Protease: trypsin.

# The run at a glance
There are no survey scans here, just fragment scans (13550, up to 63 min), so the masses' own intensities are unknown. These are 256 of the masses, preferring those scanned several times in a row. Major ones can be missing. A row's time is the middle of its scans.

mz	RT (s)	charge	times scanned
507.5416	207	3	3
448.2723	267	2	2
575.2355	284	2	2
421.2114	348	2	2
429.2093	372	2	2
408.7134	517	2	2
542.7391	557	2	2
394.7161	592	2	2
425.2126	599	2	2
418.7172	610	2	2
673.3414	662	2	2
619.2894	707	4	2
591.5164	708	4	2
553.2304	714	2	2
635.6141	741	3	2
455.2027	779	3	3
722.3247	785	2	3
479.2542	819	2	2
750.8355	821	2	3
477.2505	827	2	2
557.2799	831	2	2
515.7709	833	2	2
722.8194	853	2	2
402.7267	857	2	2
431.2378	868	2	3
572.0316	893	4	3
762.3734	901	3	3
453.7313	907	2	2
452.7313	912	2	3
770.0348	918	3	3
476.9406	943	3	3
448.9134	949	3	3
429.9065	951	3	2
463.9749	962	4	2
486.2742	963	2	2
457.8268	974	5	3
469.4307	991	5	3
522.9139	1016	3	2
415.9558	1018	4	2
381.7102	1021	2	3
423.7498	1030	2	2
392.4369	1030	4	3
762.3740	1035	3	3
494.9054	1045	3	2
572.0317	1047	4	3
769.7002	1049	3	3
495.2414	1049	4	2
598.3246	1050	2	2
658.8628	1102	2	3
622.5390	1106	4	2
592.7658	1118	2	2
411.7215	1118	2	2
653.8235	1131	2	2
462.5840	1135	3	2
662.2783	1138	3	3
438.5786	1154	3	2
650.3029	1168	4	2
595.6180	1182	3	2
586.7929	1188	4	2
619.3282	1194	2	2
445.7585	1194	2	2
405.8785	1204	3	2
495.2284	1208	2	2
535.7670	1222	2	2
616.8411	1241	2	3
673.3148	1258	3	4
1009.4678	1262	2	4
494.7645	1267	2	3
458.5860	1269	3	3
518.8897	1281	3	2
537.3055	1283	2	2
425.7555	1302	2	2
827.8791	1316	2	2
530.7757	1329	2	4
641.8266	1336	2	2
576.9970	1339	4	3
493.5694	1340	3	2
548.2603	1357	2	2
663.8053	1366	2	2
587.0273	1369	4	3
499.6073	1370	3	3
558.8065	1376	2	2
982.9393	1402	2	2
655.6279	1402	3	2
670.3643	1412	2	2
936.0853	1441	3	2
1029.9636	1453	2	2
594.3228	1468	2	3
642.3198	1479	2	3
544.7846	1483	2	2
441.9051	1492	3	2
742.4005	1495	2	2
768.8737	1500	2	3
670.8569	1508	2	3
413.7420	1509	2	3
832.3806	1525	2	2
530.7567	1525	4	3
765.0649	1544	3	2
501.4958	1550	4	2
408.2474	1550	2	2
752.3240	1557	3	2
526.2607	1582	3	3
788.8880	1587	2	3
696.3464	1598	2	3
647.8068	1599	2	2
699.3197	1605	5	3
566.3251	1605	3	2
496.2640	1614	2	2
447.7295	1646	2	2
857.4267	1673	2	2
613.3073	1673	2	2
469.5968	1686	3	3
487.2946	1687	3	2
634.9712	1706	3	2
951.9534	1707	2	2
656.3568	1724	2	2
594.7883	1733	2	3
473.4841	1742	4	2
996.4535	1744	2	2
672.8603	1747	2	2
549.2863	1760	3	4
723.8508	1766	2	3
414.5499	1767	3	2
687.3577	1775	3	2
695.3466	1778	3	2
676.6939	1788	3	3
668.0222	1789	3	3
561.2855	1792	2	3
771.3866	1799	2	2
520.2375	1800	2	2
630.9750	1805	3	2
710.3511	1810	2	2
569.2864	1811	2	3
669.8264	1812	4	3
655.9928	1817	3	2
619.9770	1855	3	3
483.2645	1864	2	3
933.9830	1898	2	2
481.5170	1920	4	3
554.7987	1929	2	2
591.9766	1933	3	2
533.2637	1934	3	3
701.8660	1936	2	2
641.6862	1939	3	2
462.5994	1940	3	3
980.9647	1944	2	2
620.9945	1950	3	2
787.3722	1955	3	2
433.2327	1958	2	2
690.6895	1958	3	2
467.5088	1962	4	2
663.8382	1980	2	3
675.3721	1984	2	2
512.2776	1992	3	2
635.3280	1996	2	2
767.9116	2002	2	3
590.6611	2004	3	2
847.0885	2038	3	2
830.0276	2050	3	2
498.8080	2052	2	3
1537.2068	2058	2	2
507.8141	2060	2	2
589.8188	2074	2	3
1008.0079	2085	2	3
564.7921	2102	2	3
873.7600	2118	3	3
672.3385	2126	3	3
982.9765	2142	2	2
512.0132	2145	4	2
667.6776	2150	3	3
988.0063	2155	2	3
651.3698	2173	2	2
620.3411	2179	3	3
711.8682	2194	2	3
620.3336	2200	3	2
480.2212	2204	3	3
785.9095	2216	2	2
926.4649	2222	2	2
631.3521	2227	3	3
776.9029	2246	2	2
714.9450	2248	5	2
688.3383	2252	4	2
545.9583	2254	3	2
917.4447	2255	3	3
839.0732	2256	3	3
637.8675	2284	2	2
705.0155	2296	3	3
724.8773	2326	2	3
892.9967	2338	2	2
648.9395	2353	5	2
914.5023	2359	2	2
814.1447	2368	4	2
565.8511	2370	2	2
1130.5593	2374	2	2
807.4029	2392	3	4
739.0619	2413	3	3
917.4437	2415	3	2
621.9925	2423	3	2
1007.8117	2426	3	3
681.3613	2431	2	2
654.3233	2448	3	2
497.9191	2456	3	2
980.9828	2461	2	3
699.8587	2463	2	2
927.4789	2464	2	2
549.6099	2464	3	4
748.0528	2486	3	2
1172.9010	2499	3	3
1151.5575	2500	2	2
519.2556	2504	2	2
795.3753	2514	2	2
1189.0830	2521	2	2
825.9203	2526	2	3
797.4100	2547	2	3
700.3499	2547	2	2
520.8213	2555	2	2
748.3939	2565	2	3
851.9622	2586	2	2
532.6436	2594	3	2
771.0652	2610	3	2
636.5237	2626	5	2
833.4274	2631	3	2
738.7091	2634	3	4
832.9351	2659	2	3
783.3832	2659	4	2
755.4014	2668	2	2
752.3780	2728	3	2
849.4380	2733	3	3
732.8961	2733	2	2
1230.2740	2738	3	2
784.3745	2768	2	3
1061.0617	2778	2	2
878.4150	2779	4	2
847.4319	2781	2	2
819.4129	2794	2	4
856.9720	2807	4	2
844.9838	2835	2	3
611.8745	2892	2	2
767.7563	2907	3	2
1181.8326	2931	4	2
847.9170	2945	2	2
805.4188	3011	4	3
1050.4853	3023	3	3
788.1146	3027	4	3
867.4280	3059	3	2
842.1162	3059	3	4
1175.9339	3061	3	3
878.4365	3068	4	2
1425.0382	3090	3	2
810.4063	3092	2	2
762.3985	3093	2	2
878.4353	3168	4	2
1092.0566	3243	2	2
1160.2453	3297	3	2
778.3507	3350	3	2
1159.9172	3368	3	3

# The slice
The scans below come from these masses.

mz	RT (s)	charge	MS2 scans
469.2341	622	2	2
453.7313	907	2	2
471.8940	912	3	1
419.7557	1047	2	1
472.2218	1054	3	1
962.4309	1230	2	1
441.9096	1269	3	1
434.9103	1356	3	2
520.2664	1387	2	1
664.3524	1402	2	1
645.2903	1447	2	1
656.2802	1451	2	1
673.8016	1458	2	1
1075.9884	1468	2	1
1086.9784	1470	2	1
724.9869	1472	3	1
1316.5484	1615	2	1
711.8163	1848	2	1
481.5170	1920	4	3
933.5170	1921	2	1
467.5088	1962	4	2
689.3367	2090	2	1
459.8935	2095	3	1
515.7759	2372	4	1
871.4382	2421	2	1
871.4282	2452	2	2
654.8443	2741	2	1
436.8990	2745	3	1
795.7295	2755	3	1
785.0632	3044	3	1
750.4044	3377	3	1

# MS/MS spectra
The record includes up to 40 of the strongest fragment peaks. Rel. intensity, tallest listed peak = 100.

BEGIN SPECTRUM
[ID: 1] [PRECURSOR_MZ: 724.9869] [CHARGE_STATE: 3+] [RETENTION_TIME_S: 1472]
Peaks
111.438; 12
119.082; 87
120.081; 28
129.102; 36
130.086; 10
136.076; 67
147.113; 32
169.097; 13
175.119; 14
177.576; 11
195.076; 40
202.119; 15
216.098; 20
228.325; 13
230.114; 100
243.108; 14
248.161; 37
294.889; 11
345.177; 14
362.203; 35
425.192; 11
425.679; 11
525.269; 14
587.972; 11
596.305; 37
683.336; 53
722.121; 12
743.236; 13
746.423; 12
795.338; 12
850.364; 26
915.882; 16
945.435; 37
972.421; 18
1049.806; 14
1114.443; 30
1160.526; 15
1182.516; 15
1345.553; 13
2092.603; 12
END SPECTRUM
Peptide call: TQLNQNEYSQDFSAYNTK, carrying a sodium ion in place of a proton (+21.982 Da) at an undetermined site
Estimated probability: 0.90
Peak annotations: 120.081 -> imm(F), 129.102 -> y1-H2O, 130.086 -> y1-NH3, 136.076 -> imm(Y), 147.113 -> y1, 202.119 -> a2, 216.098 -> int SQ, 230.114 -> b2, 243.108 -> int NQ, 248.161 -> y2, 345.177 -> y3-NH3, 362.203 -> y3, 525.269 -> y4, 596.305 -> y5, 683.336 -> y6, 850.364 -> b7, 915.882 -> y15++, 945.435 -> y8, 972.421 -> y16++, 1160.526 -> y10

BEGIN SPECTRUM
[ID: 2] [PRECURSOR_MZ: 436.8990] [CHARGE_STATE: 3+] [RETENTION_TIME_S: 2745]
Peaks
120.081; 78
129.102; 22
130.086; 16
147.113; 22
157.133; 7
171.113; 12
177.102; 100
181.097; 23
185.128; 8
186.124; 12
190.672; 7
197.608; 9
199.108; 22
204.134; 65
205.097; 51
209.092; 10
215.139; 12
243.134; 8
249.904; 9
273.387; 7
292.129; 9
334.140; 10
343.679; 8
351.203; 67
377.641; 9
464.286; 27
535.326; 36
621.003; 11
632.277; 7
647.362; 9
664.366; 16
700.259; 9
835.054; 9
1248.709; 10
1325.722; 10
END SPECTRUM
Peptide call: GFEPTLEALFGK
Estimated probability: 0.99
Peak annotations: 120.081 -> imm(F), 129.102 -> y1-H2O, 130.086 -> y1-NH3, 147.113 -> y1, 157.133 -> int AL-CO, 171.113 -> int PT-CO, 177.102 -> a2, 181.097 -> int PT-H2O, 185.128 -> int AL, 186.124 -> y2-H2O, 199.108 -> int PT, 204.134 -> y2, 205.097 -> b2, 215.139 -> int TL, 243.134 -> int LE, 334.140 -> b3, 351.203 -> y3, 464.286 -> y4, 535.326 -> y5, 664.366 -> y6

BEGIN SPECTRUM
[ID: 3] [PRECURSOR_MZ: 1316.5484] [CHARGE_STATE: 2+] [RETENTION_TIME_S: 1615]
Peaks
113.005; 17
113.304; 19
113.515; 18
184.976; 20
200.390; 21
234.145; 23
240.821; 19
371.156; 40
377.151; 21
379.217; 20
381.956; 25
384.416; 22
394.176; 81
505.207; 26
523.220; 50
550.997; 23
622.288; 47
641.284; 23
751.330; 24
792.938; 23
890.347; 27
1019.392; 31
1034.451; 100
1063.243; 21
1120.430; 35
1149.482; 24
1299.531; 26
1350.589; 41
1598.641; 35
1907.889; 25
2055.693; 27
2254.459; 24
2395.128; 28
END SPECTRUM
Peptide call: DTATFGC(cam)HETYSLDGPEEVEC(cam)SK
Estimated probability: 0.90
Peak annotations: 234.145 -> y2, 371.156 -> b4-H2O, 377.151 -> y3-NH3, 394.176 -> y3, 505.207 -> y4-H2O, 523.220 -> y4, 622.288 -> y5, 751.330 -> y6, 890.347 -> b8, 1019.392 -> b9, 1034.451 -> y9, 1120.430 -> b10, 1149.482 -> y10, 1598.641 -> b14

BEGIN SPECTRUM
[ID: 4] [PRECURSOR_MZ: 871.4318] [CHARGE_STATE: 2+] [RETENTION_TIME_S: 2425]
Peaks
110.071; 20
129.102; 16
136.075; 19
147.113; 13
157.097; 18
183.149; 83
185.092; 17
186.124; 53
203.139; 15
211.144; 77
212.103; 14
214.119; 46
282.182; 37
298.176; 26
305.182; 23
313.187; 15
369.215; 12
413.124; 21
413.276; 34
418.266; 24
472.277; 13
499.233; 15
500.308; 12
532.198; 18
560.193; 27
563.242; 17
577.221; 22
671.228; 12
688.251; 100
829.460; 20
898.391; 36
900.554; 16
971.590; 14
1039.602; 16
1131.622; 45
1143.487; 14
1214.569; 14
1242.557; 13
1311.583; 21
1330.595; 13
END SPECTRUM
Peptide call: C(cam)DHFQPISTGVSPLAL
Estimated probability: 0.99
Peak annotations: 110.071 -> imm(H), 203.139 -> y2, 282.182 -> int PLA, 298.176 -> int PIS, 369.215 -> int SPLA, 413.124 -> b3, 413.276 -> y4, 500.308 -> y5, 532.198 -> a4, 560.193 -> b4, 563.242 -> b10-H2O++, 671.228 -> b5-NH3, 688.251 -> b5, 898.391 -> b7, 1143.487 -> b10, 1214.569 -> a11, 1242.557 -> b11, 1311.583 -> b12-H2O

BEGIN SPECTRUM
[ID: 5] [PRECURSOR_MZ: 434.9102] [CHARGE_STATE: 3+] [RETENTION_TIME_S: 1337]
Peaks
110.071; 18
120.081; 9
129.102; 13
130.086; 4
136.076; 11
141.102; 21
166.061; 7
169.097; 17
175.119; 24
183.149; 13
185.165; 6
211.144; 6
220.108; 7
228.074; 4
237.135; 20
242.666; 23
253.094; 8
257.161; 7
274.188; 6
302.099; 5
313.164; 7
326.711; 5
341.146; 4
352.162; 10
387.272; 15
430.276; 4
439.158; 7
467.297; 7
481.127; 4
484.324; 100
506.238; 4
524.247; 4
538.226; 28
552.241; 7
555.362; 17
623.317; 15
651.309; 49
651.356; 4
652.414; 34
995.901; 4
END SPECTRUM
Peptide call: VHN(deam)EGLPAPIVR
Estimated probability: 0.99
Peak annotations: 110.071 -> imm(H), 141.102 -> int PA-CO, 169.097 -> int PA, 175.119 -> y1, 183.149 -> int LP-CO, 211.144 -> int LP, 237.135 -> b2, 242.666 -> y4++, 253.094 -> int HN(deam), 257.161 -> y2-NH3, 274.188 -> y2, 302.099 -> int N(deam)EG, 326.711 -> y6++, 352.162 -> b3, 387.272 -> y3, 439.158 -> int HN(deam)EG, 467.297 -> y4-NH3, 484.324 -> y4, 538.226 -> b5, 555.362 -> y5, 623.317 -> a6, 651.309 -> b6, 652.414 -> y6

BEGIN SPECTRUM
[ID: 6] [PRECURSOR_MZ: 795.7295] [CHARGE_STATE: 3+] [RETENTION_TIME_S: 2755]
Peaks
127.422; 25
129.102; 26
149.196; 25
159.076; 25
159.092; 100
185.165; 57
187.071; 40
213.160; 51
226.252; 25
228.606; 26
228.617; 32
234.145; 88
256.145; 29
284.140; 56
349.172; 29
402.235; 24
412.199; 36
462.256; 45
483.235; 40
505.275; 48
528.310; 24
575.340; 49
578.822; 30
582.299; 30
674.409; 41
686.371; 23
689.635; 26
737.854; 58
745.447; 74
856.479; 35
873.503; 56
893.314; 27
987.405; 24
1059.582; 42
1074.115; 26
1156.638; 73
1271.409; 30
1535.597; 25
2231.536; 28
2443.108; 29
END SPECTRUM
Peptide call: IVDGQEAGWGESPWQAVLLDSK
Estimated probability: 0.90
Peak annotations: 129.102 -> y1-H2O, 159.076 -> int GE-CO, 159.092 -> imm(W), 185.165 -> a2, 187.071 -> int GE, 213.160 -> b2, 234.145 -> y2, 256.145 -> int PW-CO, 284.140 -> int PW, 349.172 -> y3, 412.199 -> int PWQ, 462.256 -> y4, 483.235 -> int PWQA, 575.340 -> y5, 578.822 -> y10++, 582.299 -> int PWQAV, 674.409 -> y6, 745.447 -> y7, 856.479 -> y8-NH3, 873.503 -> y8, 1059.582 -> y9, 1156.638 -> y10

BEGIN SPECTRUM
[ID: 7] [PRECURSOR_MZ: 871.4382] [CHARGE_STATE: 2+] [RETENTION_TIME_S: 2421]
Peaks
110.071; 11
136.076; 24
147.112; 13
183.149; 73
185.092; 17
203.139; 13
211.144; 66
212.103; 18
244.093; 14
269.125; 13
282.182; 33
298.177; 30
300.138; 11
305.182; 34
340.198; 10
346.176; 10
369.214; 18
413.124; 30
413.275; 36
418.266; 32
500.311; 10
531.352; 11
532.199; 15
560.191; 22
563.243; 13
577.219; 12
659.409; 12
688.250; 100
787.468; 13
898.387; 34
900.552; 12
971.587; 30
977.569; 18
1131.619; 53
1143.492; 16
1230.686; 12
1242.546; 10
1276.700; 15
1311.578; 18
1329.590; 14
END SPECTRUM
The same precursor as scan 4 and at about the same time. The peaks in common include scan 4's b4, b5, b7, b10, b11, y2, y4 and y5.
Peptide call: C(cam)DHFQPISTGVSPLAL
Estimated probability: 0.90
Peak annotations: 110.071 -> imm(H), 203.139 -> y2, 282.182 -> int PLA, 298.177 -> int PIS, 369.214 -> int SPLA, 413.124 -> b3, 413.275 -> y4, 500.311 -> y5, 532.199 -> a4, 560.191 -> b4, 563.243 -> b10-H2O++, 688.250 -> b5, 898.387 -> b7, 1143.492 -> b10, 1242.546 -> b11, 1311.578 -> b12-H2O, 1329.590 -> b12

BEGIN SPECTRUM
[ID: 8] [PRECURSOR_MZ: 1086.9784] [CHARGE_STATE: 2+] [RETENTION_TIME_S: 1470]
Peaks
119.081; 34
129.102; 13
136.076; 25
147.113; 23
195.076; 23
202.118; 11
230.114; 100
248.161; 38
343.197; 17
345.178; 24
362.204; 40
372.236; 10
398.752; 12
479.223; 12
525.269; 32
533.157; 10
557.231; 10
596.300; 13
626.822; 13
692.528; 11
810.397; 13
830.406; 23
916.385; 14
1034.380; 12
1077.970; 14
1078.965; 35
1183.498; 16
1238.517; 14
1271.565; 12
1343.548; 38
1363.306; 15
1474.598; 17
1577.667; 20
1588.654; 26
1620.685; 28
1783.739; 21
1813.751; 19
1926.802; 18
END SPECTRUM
Same neutral mass as scan 1, at another charge and at about the same time. Recurring here: scan 1's b2, y1, y2, y3, y4 and y5.
Peptide call: TQLNQNEYSQDFSAYNTK + a sodium ion in place of a proton (+21.982 Da) (site open)
Estimated probability: 0.90
Peak annotations: 129.102 -> y1-H2O, 136.076 -> imm(Y), 147.113 -> y1, 202.118 -> a2, 230.114 -> b2, 248.161 -> y2, 343.197 -> b3, 345.178 -> y3-NH3, 362.204 -> y3, 525.269 -> y4, 596.300 -> y5, 830.406 -> y7, 1077.970 -> prec-H2O++, 1343.548 -> b11, 1474.598 -> y12, 1588.654 -> y13, 1926.802 -> y16-NH3

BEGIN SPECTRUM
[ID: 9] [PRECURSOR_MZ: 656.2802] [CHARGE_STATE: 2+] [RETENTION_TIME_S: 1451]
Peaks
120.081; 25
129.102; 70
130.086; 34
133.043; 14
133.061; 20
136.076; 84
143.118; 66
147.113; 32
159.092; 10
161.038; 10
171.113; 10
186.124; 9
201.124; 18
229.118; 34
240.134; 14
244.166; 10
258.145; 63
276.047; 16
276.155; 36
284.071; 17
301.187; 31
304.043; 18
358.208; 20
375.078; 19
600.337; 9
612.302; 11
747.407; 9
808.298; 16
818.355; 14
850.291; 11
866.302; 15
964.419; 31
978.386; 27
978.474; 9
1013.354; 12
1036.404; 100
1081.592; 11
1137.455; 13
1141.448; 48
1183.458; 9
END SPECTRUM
Peptide call: GLYC(cam)YELDEK with a sodium ion in place of a proton (+21.982 Da) (unlocalised)
Estimated probability: 0.90
Peak annotations: 129.102 -> y1-H2O, 130.086 -> y1-NH3, 133.043 -> imm(C(cam)), 136.076 -> imm(Y), 143.118 -> a2, 147.113 -> y1, 171.113 -> b2, 201.124 -> int LD-CO, 229.118 -> int LD, 258.145 -> y2-H2O, 276.155 -> y2, 808.298 -> b6, 818.355 -> y6, 978.386 -> y7, 1036.404 -> b8, 1141.448 -> y8

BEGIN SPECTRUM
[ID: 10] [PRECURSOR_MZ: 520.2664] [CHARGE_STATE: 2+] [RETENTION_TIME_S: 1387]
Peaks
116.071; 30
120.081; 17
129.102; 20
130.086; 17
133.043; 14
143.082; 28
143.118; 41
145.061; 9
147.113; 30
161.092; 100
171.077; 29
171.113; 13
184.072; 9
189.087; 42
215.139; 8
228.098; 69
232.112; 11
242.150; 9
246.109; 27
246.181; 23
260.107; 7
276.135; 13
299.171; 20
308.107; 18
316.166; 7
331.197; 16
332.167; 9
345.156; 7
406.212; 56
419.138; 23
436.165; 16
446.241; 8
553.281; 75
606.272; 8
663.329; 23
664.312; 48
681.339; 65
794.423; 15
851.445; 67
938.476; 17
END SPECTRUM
Peptide call: TSGIQFC(cam)VK
Estimated probability: 0.99
Peak annotations: 120.081 -> imm(F), 129.102 -> y1-H2O, 130.086 -> y1-NH3, 133.043 -> imm(C(cam)), 143.118 -> int GI-CO, 145.061 -> int SG, 147.113 -> y1, 161.092 -> a2, 171.077 -> b2-H2O, 171.113 -> int GI, 189.087 -> b2, 228.098 -> b3-H2O, 232.112 -> int C(cam)V-CO, 242.150 -> int IQ, 246.109 -> b3, 246.181 -> y2, 260.107 -> int C(cam)V, 276.135 -> int QF, 299.171 -> int GIQ, 308.107 -> int FC(cam), 406.212 -> y3, 436.165 -> int QFC(cam), 446.241 -> int GIQF, 553.281 -> y4, 664.312 -> y5-NH3, 681.339 -> y5, 794.423 -> y6, 851.445 -> y7, 938.476 -> y8

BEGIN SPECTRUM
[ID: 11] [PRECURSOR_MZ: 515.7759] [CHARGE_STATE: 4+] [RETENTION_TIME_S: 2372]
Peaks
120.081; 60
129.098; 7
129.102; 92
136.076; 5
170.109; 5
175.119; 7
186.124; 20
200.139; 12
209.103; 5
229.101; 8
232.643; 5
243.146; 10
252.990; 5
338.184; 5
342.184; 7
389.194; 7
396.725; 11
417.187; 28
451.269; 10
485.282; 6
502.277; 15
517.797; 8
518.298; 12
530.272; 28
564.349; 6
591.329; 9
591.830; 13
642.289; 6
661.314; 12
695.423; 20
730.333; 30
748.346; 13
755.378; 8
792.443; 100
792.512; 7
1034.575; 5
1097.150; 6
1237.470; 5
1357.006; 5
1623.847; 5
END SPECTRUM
Peptide call: EPAHLMSLFGGKPMIIYR
Estimated probability: 0.90
Peak annotations: 120.081 -> imm(F), 136.076 -> imm(Y), 175.119 -> y1, 186.124 -> int GK, 209.103 -> int AH, 229.101 -> int PM, 243.146 -> int GGK, 338.184 -> y2, 342.184 -> int PMI, 396.725 -> y6++, 417.187 -> b4-H2O, 451.269 -> y3, 517.797 -> y9++, 530.272 -> b5-H2O, 564.349 -> y4, 591.329 -> y10++, 591.830 -> y10++ isotope, 661.314 -> b6-H2O, 748.346 -> b7-H2O, 792.443 -> y6, 1034.575 -> y9

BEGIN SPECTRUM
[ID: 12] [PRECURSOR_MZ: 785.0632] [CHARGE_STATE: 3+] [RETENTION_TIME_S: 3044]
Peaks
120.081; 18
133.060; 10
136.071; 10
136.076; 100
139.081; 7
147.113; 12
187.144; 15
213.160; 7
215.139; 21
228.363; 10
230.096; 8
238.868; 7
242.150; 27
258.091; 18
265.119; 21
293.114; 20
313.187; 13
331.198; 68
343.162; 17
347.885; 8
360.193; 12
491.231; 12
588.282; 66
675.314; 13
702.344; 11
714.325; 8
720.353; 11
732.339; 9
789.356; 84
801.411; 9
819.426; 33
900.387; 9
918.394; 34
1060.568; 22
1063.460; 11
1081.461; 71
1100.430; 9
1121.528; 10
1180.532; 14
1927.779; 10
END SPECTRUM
Peptide call: LTYVDQVLQLVYEGGSPC(cam)PSK
Estimated probability: 0.99
Peak annotations: 136.076 -> imm(Y), 147.113 -> y1, 187.144 -> a2, 213.160 -> int VL, 215.139 -> b2, 230.096 -> int PC(cam)-CO, 242.150 -> int LQ, 258.091 -> int PC(cam), 265.119 -> int TY, 293.114 -> int YE, 313.187 -> y3-H2O, 331.198 -> y3, 343.162 -> int VDQ, 360.193 -> b3-H2O, 491.231 -> y4, 588.282 -> y5, 675.314 -> y6, 702.344 -> b6-H2O, 714.325 -> y7-H2O, 720.353 -> b6, 732.339 -> y7, 789.356 -> y8, 801.411 -> b7-H2O, 819.426 -> b7, 900.387 -> y9-H2O, 918.394 -> y9, 1060.568 -> b9, 1063.460 -> y10-H2O, 1081.461 -> y10, 1180.532 -> y11

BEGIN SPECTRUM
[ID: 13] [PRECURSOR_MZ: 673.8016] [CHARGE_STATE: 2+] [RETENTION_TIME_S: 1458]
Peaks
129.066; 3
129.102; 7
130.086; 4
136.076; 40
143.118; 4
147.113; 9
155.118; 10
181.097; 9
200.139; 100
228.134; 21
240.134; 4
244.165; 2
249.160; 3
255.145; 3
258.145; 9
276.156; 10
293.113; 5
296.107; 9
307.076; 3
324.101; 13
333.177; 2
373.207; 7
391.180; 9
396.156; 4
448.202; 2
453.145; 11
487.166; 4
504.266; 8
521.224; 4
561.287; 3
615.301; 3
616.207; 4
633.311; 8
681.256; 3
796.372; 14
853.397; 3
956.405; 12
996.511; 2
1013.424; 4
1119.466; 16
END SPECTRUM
Peptide call: not identified

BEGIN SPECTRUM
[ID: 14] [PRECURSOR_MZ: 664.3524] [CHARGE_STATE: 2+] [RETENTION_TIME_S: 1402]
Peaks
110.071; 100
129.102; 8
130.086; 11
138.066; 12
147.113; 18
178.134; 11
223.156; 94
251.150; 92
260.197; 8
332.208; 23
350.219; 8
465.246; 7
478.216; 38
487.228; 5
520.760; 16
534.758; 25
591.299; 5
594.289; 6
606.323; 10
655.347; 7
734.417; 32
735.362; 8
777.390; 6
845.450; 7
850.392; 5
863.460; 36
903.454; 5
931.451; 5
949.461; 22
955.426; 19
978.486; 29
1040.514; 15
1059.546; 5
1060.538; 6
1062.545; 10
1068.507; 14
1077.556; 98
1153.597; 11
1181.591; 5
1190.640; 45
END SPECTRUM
Peptide call: no confident match

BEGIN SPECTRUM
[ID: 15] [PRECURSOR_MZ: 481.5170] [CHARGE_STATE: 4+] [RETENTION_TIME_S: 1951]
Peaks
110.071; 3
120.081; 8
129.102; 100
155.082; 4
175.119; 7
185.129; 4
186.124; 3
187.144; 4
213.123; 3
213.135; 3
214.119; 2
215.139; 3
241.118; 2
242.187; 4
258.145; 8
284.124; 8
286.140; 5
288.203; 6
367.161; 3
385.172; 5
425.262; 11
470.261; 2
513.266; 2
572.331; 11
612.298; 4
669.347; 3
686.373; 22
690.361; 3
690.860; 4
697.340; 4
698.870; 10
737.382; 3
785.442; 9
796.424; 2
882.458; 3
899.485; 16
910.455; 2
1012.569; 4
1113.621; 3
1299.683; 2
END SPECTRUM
Peptide call: (cam)-VELKPGETLNVNFHLR
Estimated probability: 0.60
Other possibilities: VE(cam)LKPGETLNVNFHLR (0.10)
Peak annotations, taking the likeliest candidate: 110.071 -> imm(H), 120.081 -> imm(F), 129.102 -> a1, 155.082 -> int PG, 175.119 -> y1, 186.124 -> int NV-CO, 187.144 -> int TL-CO, 213.135 -> y3++, 214.119 -> int NV, 215.139 -> int TL, 242.187 -> int LK, 258.145 -> a2, 284.124 -> int PGE, 286.140 -> b2, 288.203 -> y2, 385.172 -> int PGET, 425.262 -> y3, 572.331 -> y4, 612.298 -> int PGETLN, 669.347 -> y5-NH3, 686.373 -> y5, 690.361 -> y12-NH3++, 690.860 -> y12-NH3++ isotope, 698.870 -> y12++, 785.442 -> y6, 882.458 -> y7-NH3, 899.485 -> y7, 1012.569 -> y8, 1113.621 -> y9, 1299.683 -> y11

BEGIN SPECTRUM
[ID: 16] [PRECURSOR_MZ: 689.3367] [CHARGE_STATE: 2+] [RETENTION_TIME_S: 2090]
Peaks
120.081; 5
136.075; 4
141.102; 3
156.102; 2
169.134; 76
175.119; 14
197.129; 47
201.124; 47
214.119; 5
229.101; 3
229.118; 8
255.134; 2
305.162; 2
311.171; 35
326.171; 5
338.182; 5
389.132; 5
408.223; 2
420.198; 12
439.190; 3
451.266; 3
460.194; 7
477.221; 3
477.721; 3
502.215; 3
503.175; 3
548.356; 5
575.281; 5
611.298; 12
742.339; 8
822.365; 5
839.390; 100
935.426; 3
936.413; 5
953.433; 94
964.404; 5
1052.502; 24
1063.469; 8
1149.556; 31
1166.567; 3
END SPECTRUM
Peptide call: DIPVNPMC(cam)IYR
Estimated probability: 0.99
Peak annotations: 136.075 -> imm(Y), 169.134 -> int PV-CO, 175.119 -> y1, 197.129 -> int PV, 201.124 -> a2, 214.119 -> int VN, 229.101 -> int PM, 229.118 -> b2, 311.171 -> int PVN, 326.171 -> b3, 338.182 -> y2, 389.132 -> int PMC(cam), 408.223 -> int PVNP, 420.198 -> y6++, 451.266 -> y3, 477.221 -> y7++, 477.721 -> y7++ isotope, 502.215 -> int PMC(cam)I, 503.175 -> int NPMC(cam), 575.281 -> y9++, 611.298 -> y4, 742.339 -> y5, 822.365 -> y6-NH3, 839.390 -> y6, 936.413 -> y7-NH3, 953.433 -> y7, 1052.502 -> y8, 1149.556 -> y9

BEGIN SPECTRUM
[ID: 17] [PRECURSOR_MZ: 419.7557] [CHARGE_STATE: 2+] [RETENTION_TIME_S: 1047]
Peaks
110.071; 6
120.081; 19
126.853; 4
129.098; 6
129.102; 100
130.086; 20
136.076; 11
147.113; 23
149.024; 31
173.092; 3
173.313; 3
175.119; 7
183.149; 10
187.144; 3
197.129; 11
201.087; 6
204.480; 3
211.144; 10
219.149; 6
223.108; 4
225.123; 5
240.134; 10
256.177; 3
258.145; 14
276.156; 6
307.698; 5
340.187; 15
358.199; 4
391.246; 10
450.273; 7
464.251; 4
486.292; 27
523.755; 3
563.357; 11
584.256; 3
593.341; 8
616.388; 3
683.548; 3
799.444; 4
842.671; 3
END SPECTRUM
Peptide call: Q(-nh3)LKPLEK
Estimated probability: 0.75
Peak annotations: 129.102 -> y1-H2O, 130.086 -> y1-NH3, 147.113 -> y1, 197.129 -> a2, 225.123 -> b2, 258.145 -> y2-H2O, 276.156 -> y2, 307.698 -> y5++, 340.187 -> int PLE, 450.273 -> b4, 486.292 -> y4, 563.357 -> b5

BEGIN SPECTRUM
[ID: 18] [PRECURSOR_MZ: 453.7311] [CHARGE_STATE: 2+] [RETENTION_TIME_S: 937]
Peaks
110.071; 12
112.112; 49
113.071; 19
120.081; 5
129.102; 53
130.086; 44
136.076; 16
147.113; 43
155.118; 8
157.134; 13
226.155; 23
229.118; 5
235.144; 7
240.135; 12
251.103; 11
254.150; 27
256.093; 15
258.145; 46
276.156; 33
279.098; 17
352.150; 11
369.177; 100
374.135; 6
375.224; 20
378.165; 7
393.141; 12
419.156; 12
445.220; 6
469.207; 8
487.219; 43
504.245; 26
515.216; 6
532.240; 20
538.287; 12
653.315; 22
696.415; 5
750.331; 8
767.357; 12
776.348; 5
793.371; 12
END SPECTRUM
Peptide call: (+26)-INDYVEK
Estimated probability: 0.90
Peak annotations: 112.112 -> a1, 129.102 -> y1-H2O, 130.086 -> y1-NH3, 136.076 -> imm(Y), 147.113 -> y1, 226.155 -> a2, 229.118 -> int VE, 251.103 -> int DY-CO, 254.150 -> b2, 258.145 -> y2-H2O, 276.156 -> y2, 279.098 -> int DY, 352.150 -> b3-NH3, 369.177 -> b3, 375.224 -> y3, 378.165 -> int DYV, 393.141 -> int NDY, 445.220 -> prec-NH3++, 504.245 -> a4, 515.216 -> b4-NH3, 532.240 -> b4, 538.287 -> y4, 653.315 -> y5, 750.331 -> y6-NH3, 767.357 -> y6

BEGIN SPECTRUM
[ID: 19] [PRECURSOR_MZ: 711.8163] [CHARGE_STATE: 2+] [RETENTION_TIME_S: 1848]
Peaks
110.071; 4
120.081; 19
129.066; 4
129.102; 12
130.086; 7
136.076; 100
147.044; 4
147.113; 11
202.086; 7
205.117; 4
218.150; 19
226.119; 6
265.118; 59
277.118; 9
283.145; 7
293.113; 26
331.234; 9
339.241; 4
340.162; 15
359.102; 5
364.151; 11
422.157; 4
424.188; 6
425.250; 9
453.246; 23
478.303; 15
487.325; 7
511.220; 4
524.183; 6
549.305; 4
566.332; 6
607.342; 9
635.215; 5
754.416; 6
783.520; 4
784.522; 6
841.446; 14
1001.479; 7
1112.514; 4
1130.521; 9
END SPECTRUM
Peptide call: YEEC(cam)SFEFIAK
Estimated probability: 0.99
Peak annotations: 120.081 -> imm(F), 129.102 -> y1-H2O, 130.086 -> y1-NH3, 136.076 -> imm(Y), 147.113 -> y1, 218.150 -> y2, 265.118 -> a2, 277.118 -> int FE, 293.113 -> b2, 331.234 -> y3, 364.151 -> int SFE, 422.157 -> b3, 424.188 -> int FEF, 478.303 -> y4, 511.220 -> int SFEF, 524.183 -> int EC(cam)SF, 607.342 -> y5, 754.416 -> y6, 841.446 -> y7, 1001.479 -> y8, 1112.514 -> y9-H2O, 1130.521 -> y9

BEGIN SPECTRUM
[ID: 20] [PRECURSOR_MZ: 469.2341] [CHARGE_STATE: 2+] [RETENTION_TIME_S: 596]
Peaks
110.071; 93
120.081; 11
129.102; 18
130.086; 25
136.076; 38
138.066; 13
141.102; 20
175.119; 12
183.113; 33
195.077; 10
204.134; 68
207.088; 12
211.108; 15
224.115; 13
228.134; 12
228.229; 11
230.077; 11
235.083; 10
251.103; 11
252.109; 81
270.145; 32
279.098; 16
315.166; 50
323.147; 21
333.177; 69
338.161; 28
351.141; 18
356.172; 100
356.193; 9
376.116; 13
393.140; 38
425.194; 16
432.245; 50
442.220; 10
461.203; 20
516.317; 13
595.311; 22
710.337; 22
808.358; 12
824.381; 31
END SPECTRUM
Peptide call: INDYVE(cam)K
Estimated probability: 0.70
Peak annotations: 129.102 -> y1-H2O, 130.086 -> y1-NH3, 136.076 -> imm(Y), 211.108 -> b2-NH3, 228.134 -> b2, 315.166 -> a3, 333.177 -> y2, 393.140 -> int NDY, 432.245 -> y3, 595.311 -> y4, 710.337 -> y5, 824.381 -> y6

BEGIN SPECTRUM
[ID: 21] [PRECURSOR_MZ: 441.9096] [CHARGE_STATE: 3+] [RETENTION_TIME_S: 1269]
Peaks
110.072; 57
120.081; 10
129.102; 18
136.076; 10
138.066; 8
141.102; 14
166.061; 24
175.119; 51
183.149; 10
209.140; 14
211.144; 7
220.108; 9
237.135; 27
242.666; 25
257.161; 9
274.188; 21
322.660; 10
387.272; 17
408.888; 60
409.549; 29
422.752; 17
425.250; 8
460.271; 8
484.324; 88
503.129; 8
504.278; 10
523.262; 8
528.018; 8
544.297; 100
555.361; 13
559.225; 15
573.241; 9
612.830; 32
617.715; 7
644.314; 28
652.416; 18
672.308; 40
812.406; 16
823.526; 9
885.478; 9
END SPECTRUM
Against scan 5, the neutral mass is about 21.00 Da heavier. The peaks in common include scan 5's b2, y1, y2, y3, y4, y4++, y5 and y6. Shifted by that mass: that scan's b5 to 559.225, b6 to 672.308.
Peptide call: VHNEGLPAPIVR with a sodium ion in place of a proton (+21.982 Da); the site is not settled
Estimated probability: 0.90
Peak annotations: 110.072 -> imm(H), 175.119 -> y1, 183.149 -> int LP-CO, 209.140 -> a2, 211.144 -> int LP, 237.135 -> b2, 242.666 -> y4++, 257.161 -> y2-NH3, 274.188 -> y2, 387.272 -> y3, 408.888 -> y11+++, 484.324 -> y4, 544.297 -> y10++, 555.361 -> y5, 559.225 -> b5, 612.830 -> y11++, 644.314 -> a6, 652.416 -> y6, 672.308 -> b6

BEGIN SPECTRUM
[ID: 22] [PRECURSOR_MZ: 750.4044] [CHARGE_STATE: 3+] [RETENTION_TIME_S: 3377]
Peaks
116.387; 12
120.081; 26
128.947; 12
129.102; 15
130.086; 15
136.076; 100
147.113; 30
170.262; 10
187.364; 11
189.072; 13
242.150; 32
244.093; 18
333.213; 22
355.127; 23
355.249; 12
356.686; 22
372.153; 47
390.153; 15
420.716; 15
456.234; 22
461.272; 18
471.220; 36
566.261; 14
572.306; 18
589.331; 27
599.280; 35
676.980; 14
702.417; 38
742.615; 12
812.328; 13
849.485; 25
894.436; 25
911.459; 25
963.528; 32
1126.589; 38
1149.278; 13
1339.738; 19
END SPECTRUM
Peptide call: NEQVQIQAVLYNFLQQSVK
Estimated probability: 0.99
Peak annotations: 120.081 -> imm(F), 129.102 -> y1-H2O, 130.086 -> y1-NH3, 136.076 -> imm(Y), 147.113 -> y1, 242.150 -> int QI, 244.093 -> b2, 333.213 -> y3, 355.127 -> b3-NH3, 372.153 -> b3, 461.272 -> y4, 471.220 -> b4, 572.306 -> y5-NH3, 589.331 -> y5, 599.280 -> b5, 702.417 -> y6, 849.485 -> y7, 894.436 -> b8-NH3, 911.459 -> b8, 963.528 -> y8, 1126.589 -> y9

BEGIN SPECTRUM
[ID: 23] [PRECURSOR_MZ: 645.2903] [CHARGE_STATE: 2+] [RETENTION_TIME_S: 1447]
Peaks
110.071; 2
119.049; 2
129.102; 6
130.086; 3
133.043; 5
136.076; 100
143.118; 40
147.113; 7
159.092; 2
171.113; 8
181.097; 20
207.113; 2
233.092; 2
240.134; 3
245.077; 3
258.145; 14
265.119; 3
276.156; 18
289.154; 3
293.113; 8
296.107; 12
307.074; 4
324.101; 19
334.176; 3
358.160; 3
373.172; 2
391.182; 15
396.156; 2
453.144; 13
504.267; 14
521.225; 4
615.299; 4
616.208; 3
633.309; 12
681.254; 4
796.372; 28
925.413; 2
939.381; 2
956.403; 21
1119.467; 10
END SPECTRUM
Compared with scan 9, this peptide measures about 21.98 Da lighter. Shared peaks include scan 9's b2, y1 and y2. Shifted by that mass: scan 9's y6 to 796.372, y7 to 956.403, y8 to 1119.467.
Peptide call: GLYC(cam)YELDEK
Estimated probability: 0.99
Peak annotations: 129.102 -> y1-H2O, 130.086 -> y1-NH3, 133.043 -> imm(C(cam)), 136.076 -> imm(Y), 143.118 -> a2, 147.113 -> y1, 171.113 -> b2, 245.077 -> int DE, 258.145 -> y2-H2O, 265.119 -> int YE-CO, 276.156 -> y2, 293.113 -> int YE, 296.107 -> int YC(cam)-CO, 324.101 -> int YC(cam), 334.176 -> b3, 358.160 -> int ELD, 373.172 -> y3-H2O, 391.182 -> y3, 453.144 -> int C(cam)YE, 504.267 -> y4, 521.225 -> int YELD, 615.299 -> y5-H2O, 616.208 -> int YC(cam)YE, 633.309 -> y5, 796.372 -> y6, 939.381 -> y7-NH3, 956.403 -> y7, 1119.467 -> y8

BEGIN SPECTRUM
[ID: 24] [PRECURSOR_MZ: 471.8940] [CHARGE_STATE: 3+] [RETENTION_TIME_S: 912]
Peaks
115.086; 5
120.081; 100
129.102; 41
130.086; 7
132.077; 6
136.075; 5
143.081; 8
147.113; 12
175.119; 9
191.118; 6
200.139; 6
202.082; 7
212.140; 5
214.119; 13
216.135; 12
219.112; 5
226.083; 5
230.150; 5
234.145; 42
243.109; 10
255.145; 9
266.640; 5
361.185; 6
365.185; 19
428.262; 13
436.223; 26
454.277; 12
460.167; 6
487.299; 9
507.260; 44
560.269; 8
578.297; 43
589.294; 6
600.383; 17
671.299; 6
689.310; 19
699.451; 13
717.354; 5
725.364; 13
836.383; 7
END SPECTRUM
Peptide call: TKNSEEFAAAMSK
Estimated probability: 0.99
Peak annotations: 115.086 -> int AA-CO, 120.081 -> imm(F), 129.102 -> y1-H2O, 130.086 -> y1-NH3, 143.081 -> int AA, 147.113 -> y1, 191.118 -> int FA-CO, 202.082 -> int NS, 212.140 -> b2-H2O, 214.119 -> int AAA, 216.135 -> y2-H2O, 219.112 -> int FA, 230.150 -> b2, 234.145 -> y2, 361.185 -> int FAAA, 365.185 -> y3, 436.223 -> y4, 460.167 -> int NSEE, 507.260 -> y5, 560.269 -> b5, 578.297 -> y6, 671.299 -> b6-H2O, 689.310 -> b6, 725.364 -> y7, 836.383 -> b7

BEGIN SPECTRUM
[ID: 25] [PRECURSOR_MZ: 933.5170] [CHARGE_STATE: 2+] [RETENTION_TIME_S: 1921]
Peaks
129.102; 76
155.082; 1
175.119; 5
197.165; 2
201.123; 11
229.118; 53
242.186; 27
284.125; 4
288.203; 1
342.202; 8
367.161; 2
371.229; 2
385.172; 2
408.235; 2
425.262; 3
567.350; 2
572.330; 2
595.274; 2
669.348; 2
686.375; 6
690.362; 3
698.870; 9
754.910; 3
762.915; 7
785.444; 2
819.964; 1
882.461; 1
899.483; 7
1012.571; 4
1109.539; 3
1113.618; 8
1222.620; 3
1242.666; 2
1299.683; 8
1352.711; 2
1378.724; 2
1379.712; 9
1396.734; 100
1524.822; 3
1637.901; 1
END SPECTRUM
Peptide call: VELKPGETLNVNFHLR
Estimated probability: 0.99
Peak annotations: 155.082 -> int PG, 175.119 -> y1, 201.123 -> a2, 229.118 -> b2, 242.186 -> int LK, 284.125 -> int PGE, 288.203 -> y2, 342.202 -> b3, 371.229 -> int ELK, 385.172 -> int PGET, 408.235 -> y3-NH3, 425.262 -> y3, 567.350 -> b5, 572.330 -> y4, 669.348 -> y5-NH3, 686.375 -> y5, 690.362 -> y12-NH3++, 698.870 -> y12++, 762.915 -> y13++, 785.444 -> y6, 882.461 -> y7-NH3, 899.483 -> y7, 1012.571 -> y8, 1113.618 -> y9, 1242.666 -> y10, 1299.683 -> y11, 1378.724 -> y12-H2O, 1379.712 -> y12-NH3, 1396.734 -> y12, 1524.822 -> y13, 1637.901 -> y14

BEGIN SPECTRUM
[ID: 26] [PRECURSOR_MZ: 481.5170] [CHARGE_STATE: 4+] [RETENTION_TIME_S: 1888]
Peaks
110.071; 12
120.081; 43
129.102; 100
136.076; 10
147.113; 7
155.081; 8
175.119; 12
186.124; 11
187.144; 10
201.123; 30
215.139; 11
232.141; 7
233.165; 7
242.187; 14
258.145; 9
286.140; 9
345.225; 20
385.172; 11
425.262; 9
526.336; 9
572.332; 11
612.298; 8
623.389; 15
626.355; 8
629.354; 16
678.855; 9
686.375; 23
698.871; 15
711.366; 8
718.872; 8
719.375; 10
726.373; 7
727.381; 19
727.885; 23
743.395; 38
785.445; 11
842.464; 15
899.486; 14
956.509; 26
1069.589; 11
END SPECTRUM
Peptide call: (cam)-VELKPGETLNVNFHLR
Estimated probability: 0.25
Other possibilities: VELKPGETLNVNFH(cam)LR (0.20); VE(cam)LKPGETLNVNFHLR (0.05)
Peak annotations, taking the likeliest candidate: 110.071 -> imm(H), 120.081 -> imm(F), 129.102 -> a1, 155.081 -> int PG, 175.119 -> y1, 187.144 -> int TL-CO, 215.139 -> int TL, 242.187 -> int LK, 258.145 -> a2, 286.140 -> b2, 385.172 -> int PGET, 425.262 -> y3, 572.332 -> y4, 612.298 -> int PGETLN, 686.375 -> y5, 698.871 -> y12++, 785.445 -> y6, 899.486 -> y7

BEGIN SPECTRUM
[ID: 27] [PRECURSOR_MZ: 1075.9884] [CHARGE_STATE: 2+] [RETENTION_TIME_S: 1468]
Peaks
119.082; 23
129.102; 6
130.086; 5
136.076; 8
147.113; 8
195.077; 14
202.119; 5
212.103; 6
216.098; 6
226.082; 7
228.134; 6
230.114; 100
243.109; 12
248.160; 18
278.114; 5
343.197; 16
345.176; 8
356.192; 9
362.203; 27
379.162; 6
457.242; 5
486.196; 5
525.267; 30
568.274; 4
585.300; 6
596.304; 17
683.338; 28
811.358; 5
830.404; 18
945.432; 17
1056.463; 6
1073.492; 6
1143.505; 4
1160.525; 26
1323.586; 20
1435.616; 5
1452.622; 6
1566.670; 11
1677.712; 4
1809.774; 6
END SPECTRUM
Against scan 1, the neutral mass is about 21.98 Da lighter. The peaks in common include that scan's y1, y2, y3, y4, y5, y6, y8 and y10.
Peptide call: TQLNQNEYSQDFSAYNTK
Estimated probability: 0.99
Peak annotations: 129.102 -> y1-H2O, 130.086 -> y1-NH3, 136.076 -> imm(Y), 147.113 -> y1, 202.119 -> a2, 212.103 -> b2-H2O, 216.098 -> int SQ, 228.134 -> int LN, 230.114 -> b2, 243.109 -> int NQ, 248.160 -> y2, 278.114 -> int YN, 343.197 -> b3, 345.176 -> y3-NH3, 356.192 -> int QLN, 362.203 -> y3, 379.162 -> int YSQ, 457.242 -> b4, 486.196 -> int NQNE, 525.267 -> y4, 568.274 -> b5-NH3, 585.300 -> b5, 596.304 -> y5, 683.338 -> y6, 811.358 -> b7-NH3, 830.404 -> y7, 945.432 -> y8, 1056.463 -> y9-NH3, 1073.492 -> y9, 1143.505 -> y10-NH3, 1160.525 -> y10, 1323.586 -> y11, 1452.622 -> y12, 1566.670 -> y13, 1677.712 -> y14-NH3

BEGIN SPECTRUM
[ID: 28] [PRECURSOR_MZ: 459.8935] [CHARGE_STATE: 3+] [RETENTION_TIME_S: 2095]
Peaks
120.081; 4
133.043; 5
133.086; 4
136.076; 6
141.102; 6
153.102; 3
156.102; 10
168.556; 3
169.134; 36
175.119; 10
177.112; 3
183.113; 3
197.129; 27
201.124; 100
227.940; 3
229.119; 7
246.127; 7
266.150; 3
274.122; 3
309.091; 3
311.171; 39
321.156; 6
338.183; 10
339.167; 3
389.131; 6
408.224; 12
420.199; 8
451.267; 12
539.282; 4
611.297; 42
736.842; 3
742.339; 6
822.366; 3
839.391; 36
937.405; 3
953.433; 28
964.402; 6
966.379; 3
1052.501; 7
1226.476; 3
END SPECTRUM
Same neutral mass as scan 16, at another charge and at about the same time. Shared peaks include scan 16's y2, y3, y4, y5, y6, y6++, y7 and y8.
Peptide call: DIPVNPMC(cam)IYR
Estimated probability: 0.99
Peak annotations: 133.043 -> imm(C(cam)), 136.076 -> imm(Y), 169.134 -> int PV-CO, 175.119 -> y1, 197.129 -> int PV, 201.124 -> a2, 229.119 -> b2, 246.127 -> int C(cam)I-CO, 274.122 -> int C(cam)I, 311.171 -> int PVN, 321.156 -> y2-NH3, 338.183 -> y2, 389.131 -> int PMC(cam), 408.224 -> int PVNP, 420.199 -> y6++, 451.267 -> y3, 539.282 -> b5, 611.297 -> y4, 742.339 -> y5, 822.366 -> y6-NH3, 839.391 -> y6, 953.433 -> y7, 1052.501 -> y8

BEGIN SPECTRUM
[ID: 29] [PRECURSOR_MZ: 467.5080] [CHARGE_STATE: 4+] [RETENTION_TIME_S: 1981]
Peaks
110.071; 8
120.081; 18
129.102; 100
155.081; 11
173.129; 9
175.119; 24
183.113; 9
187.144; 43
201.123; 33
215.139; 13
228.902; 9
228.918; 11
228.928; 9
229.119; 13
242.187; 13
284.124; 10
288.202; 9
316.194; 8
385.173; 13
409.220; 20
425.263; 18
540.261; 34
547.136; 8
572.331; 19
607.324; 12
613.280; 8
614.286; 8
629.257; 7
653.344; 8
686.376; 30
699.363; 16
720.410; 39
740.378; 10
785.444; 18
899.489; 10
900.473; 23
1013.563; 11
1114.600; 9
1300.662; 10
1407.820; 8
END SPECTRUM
Relative to scan 25, the neutral mass is about 0.98 Da heavier. Shared peaks include that scan's b2, y1, y2, y3, y4, y5 and y6. Shifted by that mass, divided by the ion's charge: that scan's y7 to 900.473, y8 to 1013.563, y9 to 1114.600, y11 to 1300.662, y12++ to 699.363.
Peptide call: VELKPGETLN(deam)VNFHLR
Estimated probability: 0.98
Peak annotations: 110.071 -> imm(H), 120.081 -> imm(F), 175.119 -> y1, 201.123 -> a2, 229.119 -> b2, 284.124 -> int PGE, 288.202 -> y2, 385.173 -> int PGET, 425.263 -> y3, 572.331 -> y4, 613.280 -> int PGETLN(deam), 686.376 -> y5, 699.363 -> y12++, 785.444 -> y6, 900.473 -> y7, 1013.563 -> y8, 1114.600 -> y9, 1300.662 -> y11

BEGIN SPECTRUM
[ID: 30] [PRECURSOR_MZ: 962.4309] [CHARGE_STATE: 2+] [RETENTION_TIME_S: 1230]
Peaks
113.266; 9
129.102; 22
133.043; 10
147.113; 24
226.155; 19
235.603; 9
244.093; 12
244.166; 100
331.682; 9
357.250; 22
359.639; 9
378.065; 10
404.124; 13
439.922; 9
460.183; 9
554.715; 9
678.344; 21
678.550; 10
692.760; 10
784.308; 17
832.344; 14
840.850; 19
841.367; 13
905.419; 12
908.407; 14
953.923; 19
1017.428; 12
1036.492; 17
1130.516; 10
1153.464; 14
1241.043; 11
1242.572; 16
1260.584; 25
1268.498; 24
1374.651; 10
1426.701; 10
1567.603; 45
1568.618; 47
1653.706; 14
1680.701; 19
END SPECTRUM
Peptide call: NEC(cam)FLSHKDDSPDLPK + a sodium ion in place of a proton (+21.982 Da) (site open)
Estimated probability: 0.90
Peak annotations: 129.102 -> y1-H2O, 133.043 -> imm(C(cam)), 147.113 -> y1, 226.155 -> y2-H2O, 244.093 -> b2, 244.166 -> y2, 357.250 -> y3, 404.124 -> b3, 784.308 -> b13++, 832.344 -> b14-NH3++, 840.850 -> b14++, 953.923 -> prec-NH3++, 1036.492 -> y9, 1153.464 -> b9, 1242.572 -> y11-H2O, 1260.584 -> y11, 1268.498 -> b10, 1567.603 -> b13, 1568.618 -> b13 isotope, 1680.701 -> b14

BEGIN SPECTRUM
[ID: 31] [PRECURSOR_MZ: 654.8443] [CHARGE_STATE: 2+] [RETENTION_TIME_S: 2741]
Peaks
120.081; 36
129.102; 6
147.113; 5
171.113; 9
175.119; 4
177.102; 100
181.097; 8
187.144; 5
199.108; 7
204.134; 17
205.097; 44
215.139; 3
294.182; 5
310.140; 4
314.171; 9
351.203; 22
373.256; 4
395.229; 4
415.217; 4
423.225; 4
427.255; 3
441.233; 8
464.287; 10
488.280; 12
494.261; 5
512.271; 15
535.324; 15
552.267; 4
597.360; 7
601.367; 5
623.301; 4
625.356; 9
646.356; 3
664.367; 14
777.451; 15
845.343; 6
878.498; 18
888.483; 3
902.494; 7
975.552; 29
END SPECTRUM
Same neutral mass as scan 2, in a different charge state and at about the same time. Recurring here: that scan's b2, y1, y2, y3, y4, y5 and y6.
Peptide call: GFEPTLEALFGK
Estimated probability: 0.99
Peak annotations: 120.081 -> imm(F), 129.102 -> y1-H2O, 147.113 -> y1, 171.113 -> int PT-CO, 177.102 -> a2, 181.097 -> int PT-H2O, 187.144 -> int TL-CO, 199.108 -> int PT, 204.134 -> y2, 205.097 -> b2, 215.139 -> int TL, 314.171 -> int LEA, 351.203 -> y3, 415.217 -> int TLEA, 427.255 -> int LEAL, 441.233 -> int EPTL, 464.287 -> y4, 488.280 -> y9++, 512.271 -> int PTLEA, 535.324 -> y5, 625.356 -> int PTLEAL, 646.356 -> y6-H2O, 664.367 -> y6, 777.451 -> y7, 878.498 -> y8, 975.552 -> y9

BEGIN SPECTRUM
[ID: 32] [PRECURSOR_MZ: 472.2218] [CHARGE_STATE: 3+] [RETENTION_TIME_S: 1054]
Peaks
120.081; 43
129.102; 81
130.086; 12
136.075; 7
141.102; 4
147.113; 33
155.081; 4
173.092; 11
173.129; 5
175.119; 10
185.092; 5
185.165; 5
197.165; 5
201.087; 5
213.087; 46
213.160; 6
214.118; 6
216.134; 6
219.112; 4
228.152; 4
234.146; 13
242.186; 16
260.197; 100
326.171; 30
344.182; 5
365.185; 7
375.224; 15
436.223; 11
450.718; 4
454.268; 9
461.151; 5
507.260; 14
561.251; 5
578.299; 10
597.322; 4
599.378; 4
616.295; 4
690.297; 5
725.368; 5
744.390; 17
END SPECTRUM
Against scan 24, this peptide measures about 0.98 Da heavier. Shared peaks include that scan's y1, y2, y3, y4, y5, y6 and y7. Moved by the same mass: scan 24's b5 to 561.251, b6 to 690.297.
Peptide call: TKN(deam)SEEFAAAMSK
Estimated probability: 0.95
Peak annotations: 120.081 -> imm(F), 129.102 -> y1-H2O, 130.086 -> y1-NH3, 147.113 -> y1, 173.092 -> b3++, 214.118 -> int AAA, 216.134 -> y2-H2O, 234.146 -> y2, 365.185 -> y3, 436.223 -> y4, 461.151 -> int N(deam)SEE, 507.260 -> y5, 561.251 -> b5, 578.299 -> y6, 690.297 -> b6, 725.368 -> y7

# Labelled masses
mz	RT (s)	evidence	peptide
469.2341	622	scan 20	INDYVE(cam)K (uncertain)
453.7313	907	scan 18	(+26)-INDYVEK
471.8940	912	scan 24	TKNSEEFAAAMSK
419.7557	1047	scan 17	Q(-nh3)LKPLEK (uncertain)
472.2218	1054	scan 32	TKN(deam)SEEFAAAMSK
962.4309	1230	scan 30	NEC(cam)FLSHKDDSPDLPK and a sodium ion in place of a proton (+21.982 Da), position not fixed by the fragments
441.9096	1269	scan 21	VHNEGLPAPIVR + a sodium ion in place of a proton (+21.982 Da) (site open)
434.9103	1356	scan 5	VHN(deam)EGLPAPIVR
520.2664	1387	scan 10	TSGIQFC(cam)VK
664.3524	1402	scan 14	not assigned
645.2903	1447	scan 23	GLYC(cam)YELDEK
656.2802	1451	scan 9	GLYC(cam)YELDEK and a sodium ion in place of a proton (+21.982 Da), position not fixed by the fragments
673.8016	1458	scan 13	not assigned
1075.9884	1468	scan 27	TQLNQNEYSQDFSAYNTK
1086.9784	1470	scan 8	TQLNQNEYSQDFSAYNTK with a sodium ion in place of a proton (+21.982 Da); the site is not settled
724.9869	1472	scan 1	TQLNQNEYSQDFSAYNTK with a sodium ion in place of a proton (+21.982 Da) (unlocalised)
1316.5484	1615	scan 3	DTATFGC(cam)HETYSLDGPEEVEC(cam)SK
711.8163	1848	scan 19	YEEC(cam)SFEFIAK
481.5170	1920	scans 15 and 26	(cam)-VELKPGETLNVNFHLR (uncertain)
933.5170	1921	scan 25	VELKPGETLNVNFHLR
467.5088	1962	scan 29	VELKPGETLN(deam)VNFHLR
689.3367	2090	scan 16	DIPVNPMC(cam)IYR
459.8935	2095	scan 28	DIPVNPMC(cam)IYR
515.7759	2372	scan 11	EPAHLMSLFGGKPMIIYR
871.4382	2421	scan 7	C(cam)DHFQPISTGVSPLAL
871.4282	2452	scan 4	C(cam)DHFQPISTGVSPLAL
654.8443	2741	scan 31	GFEPTLEALFGK
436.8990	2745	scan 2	GFEPTLEALFGK
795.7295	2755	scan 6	IVDGQEAGWGESPWQAVLLDSK
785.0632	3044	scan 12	LTYVDQVLQLVYEGGSPC(cam)PSK
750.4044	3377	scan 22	NEQVQIQAVLYNFLQQSVK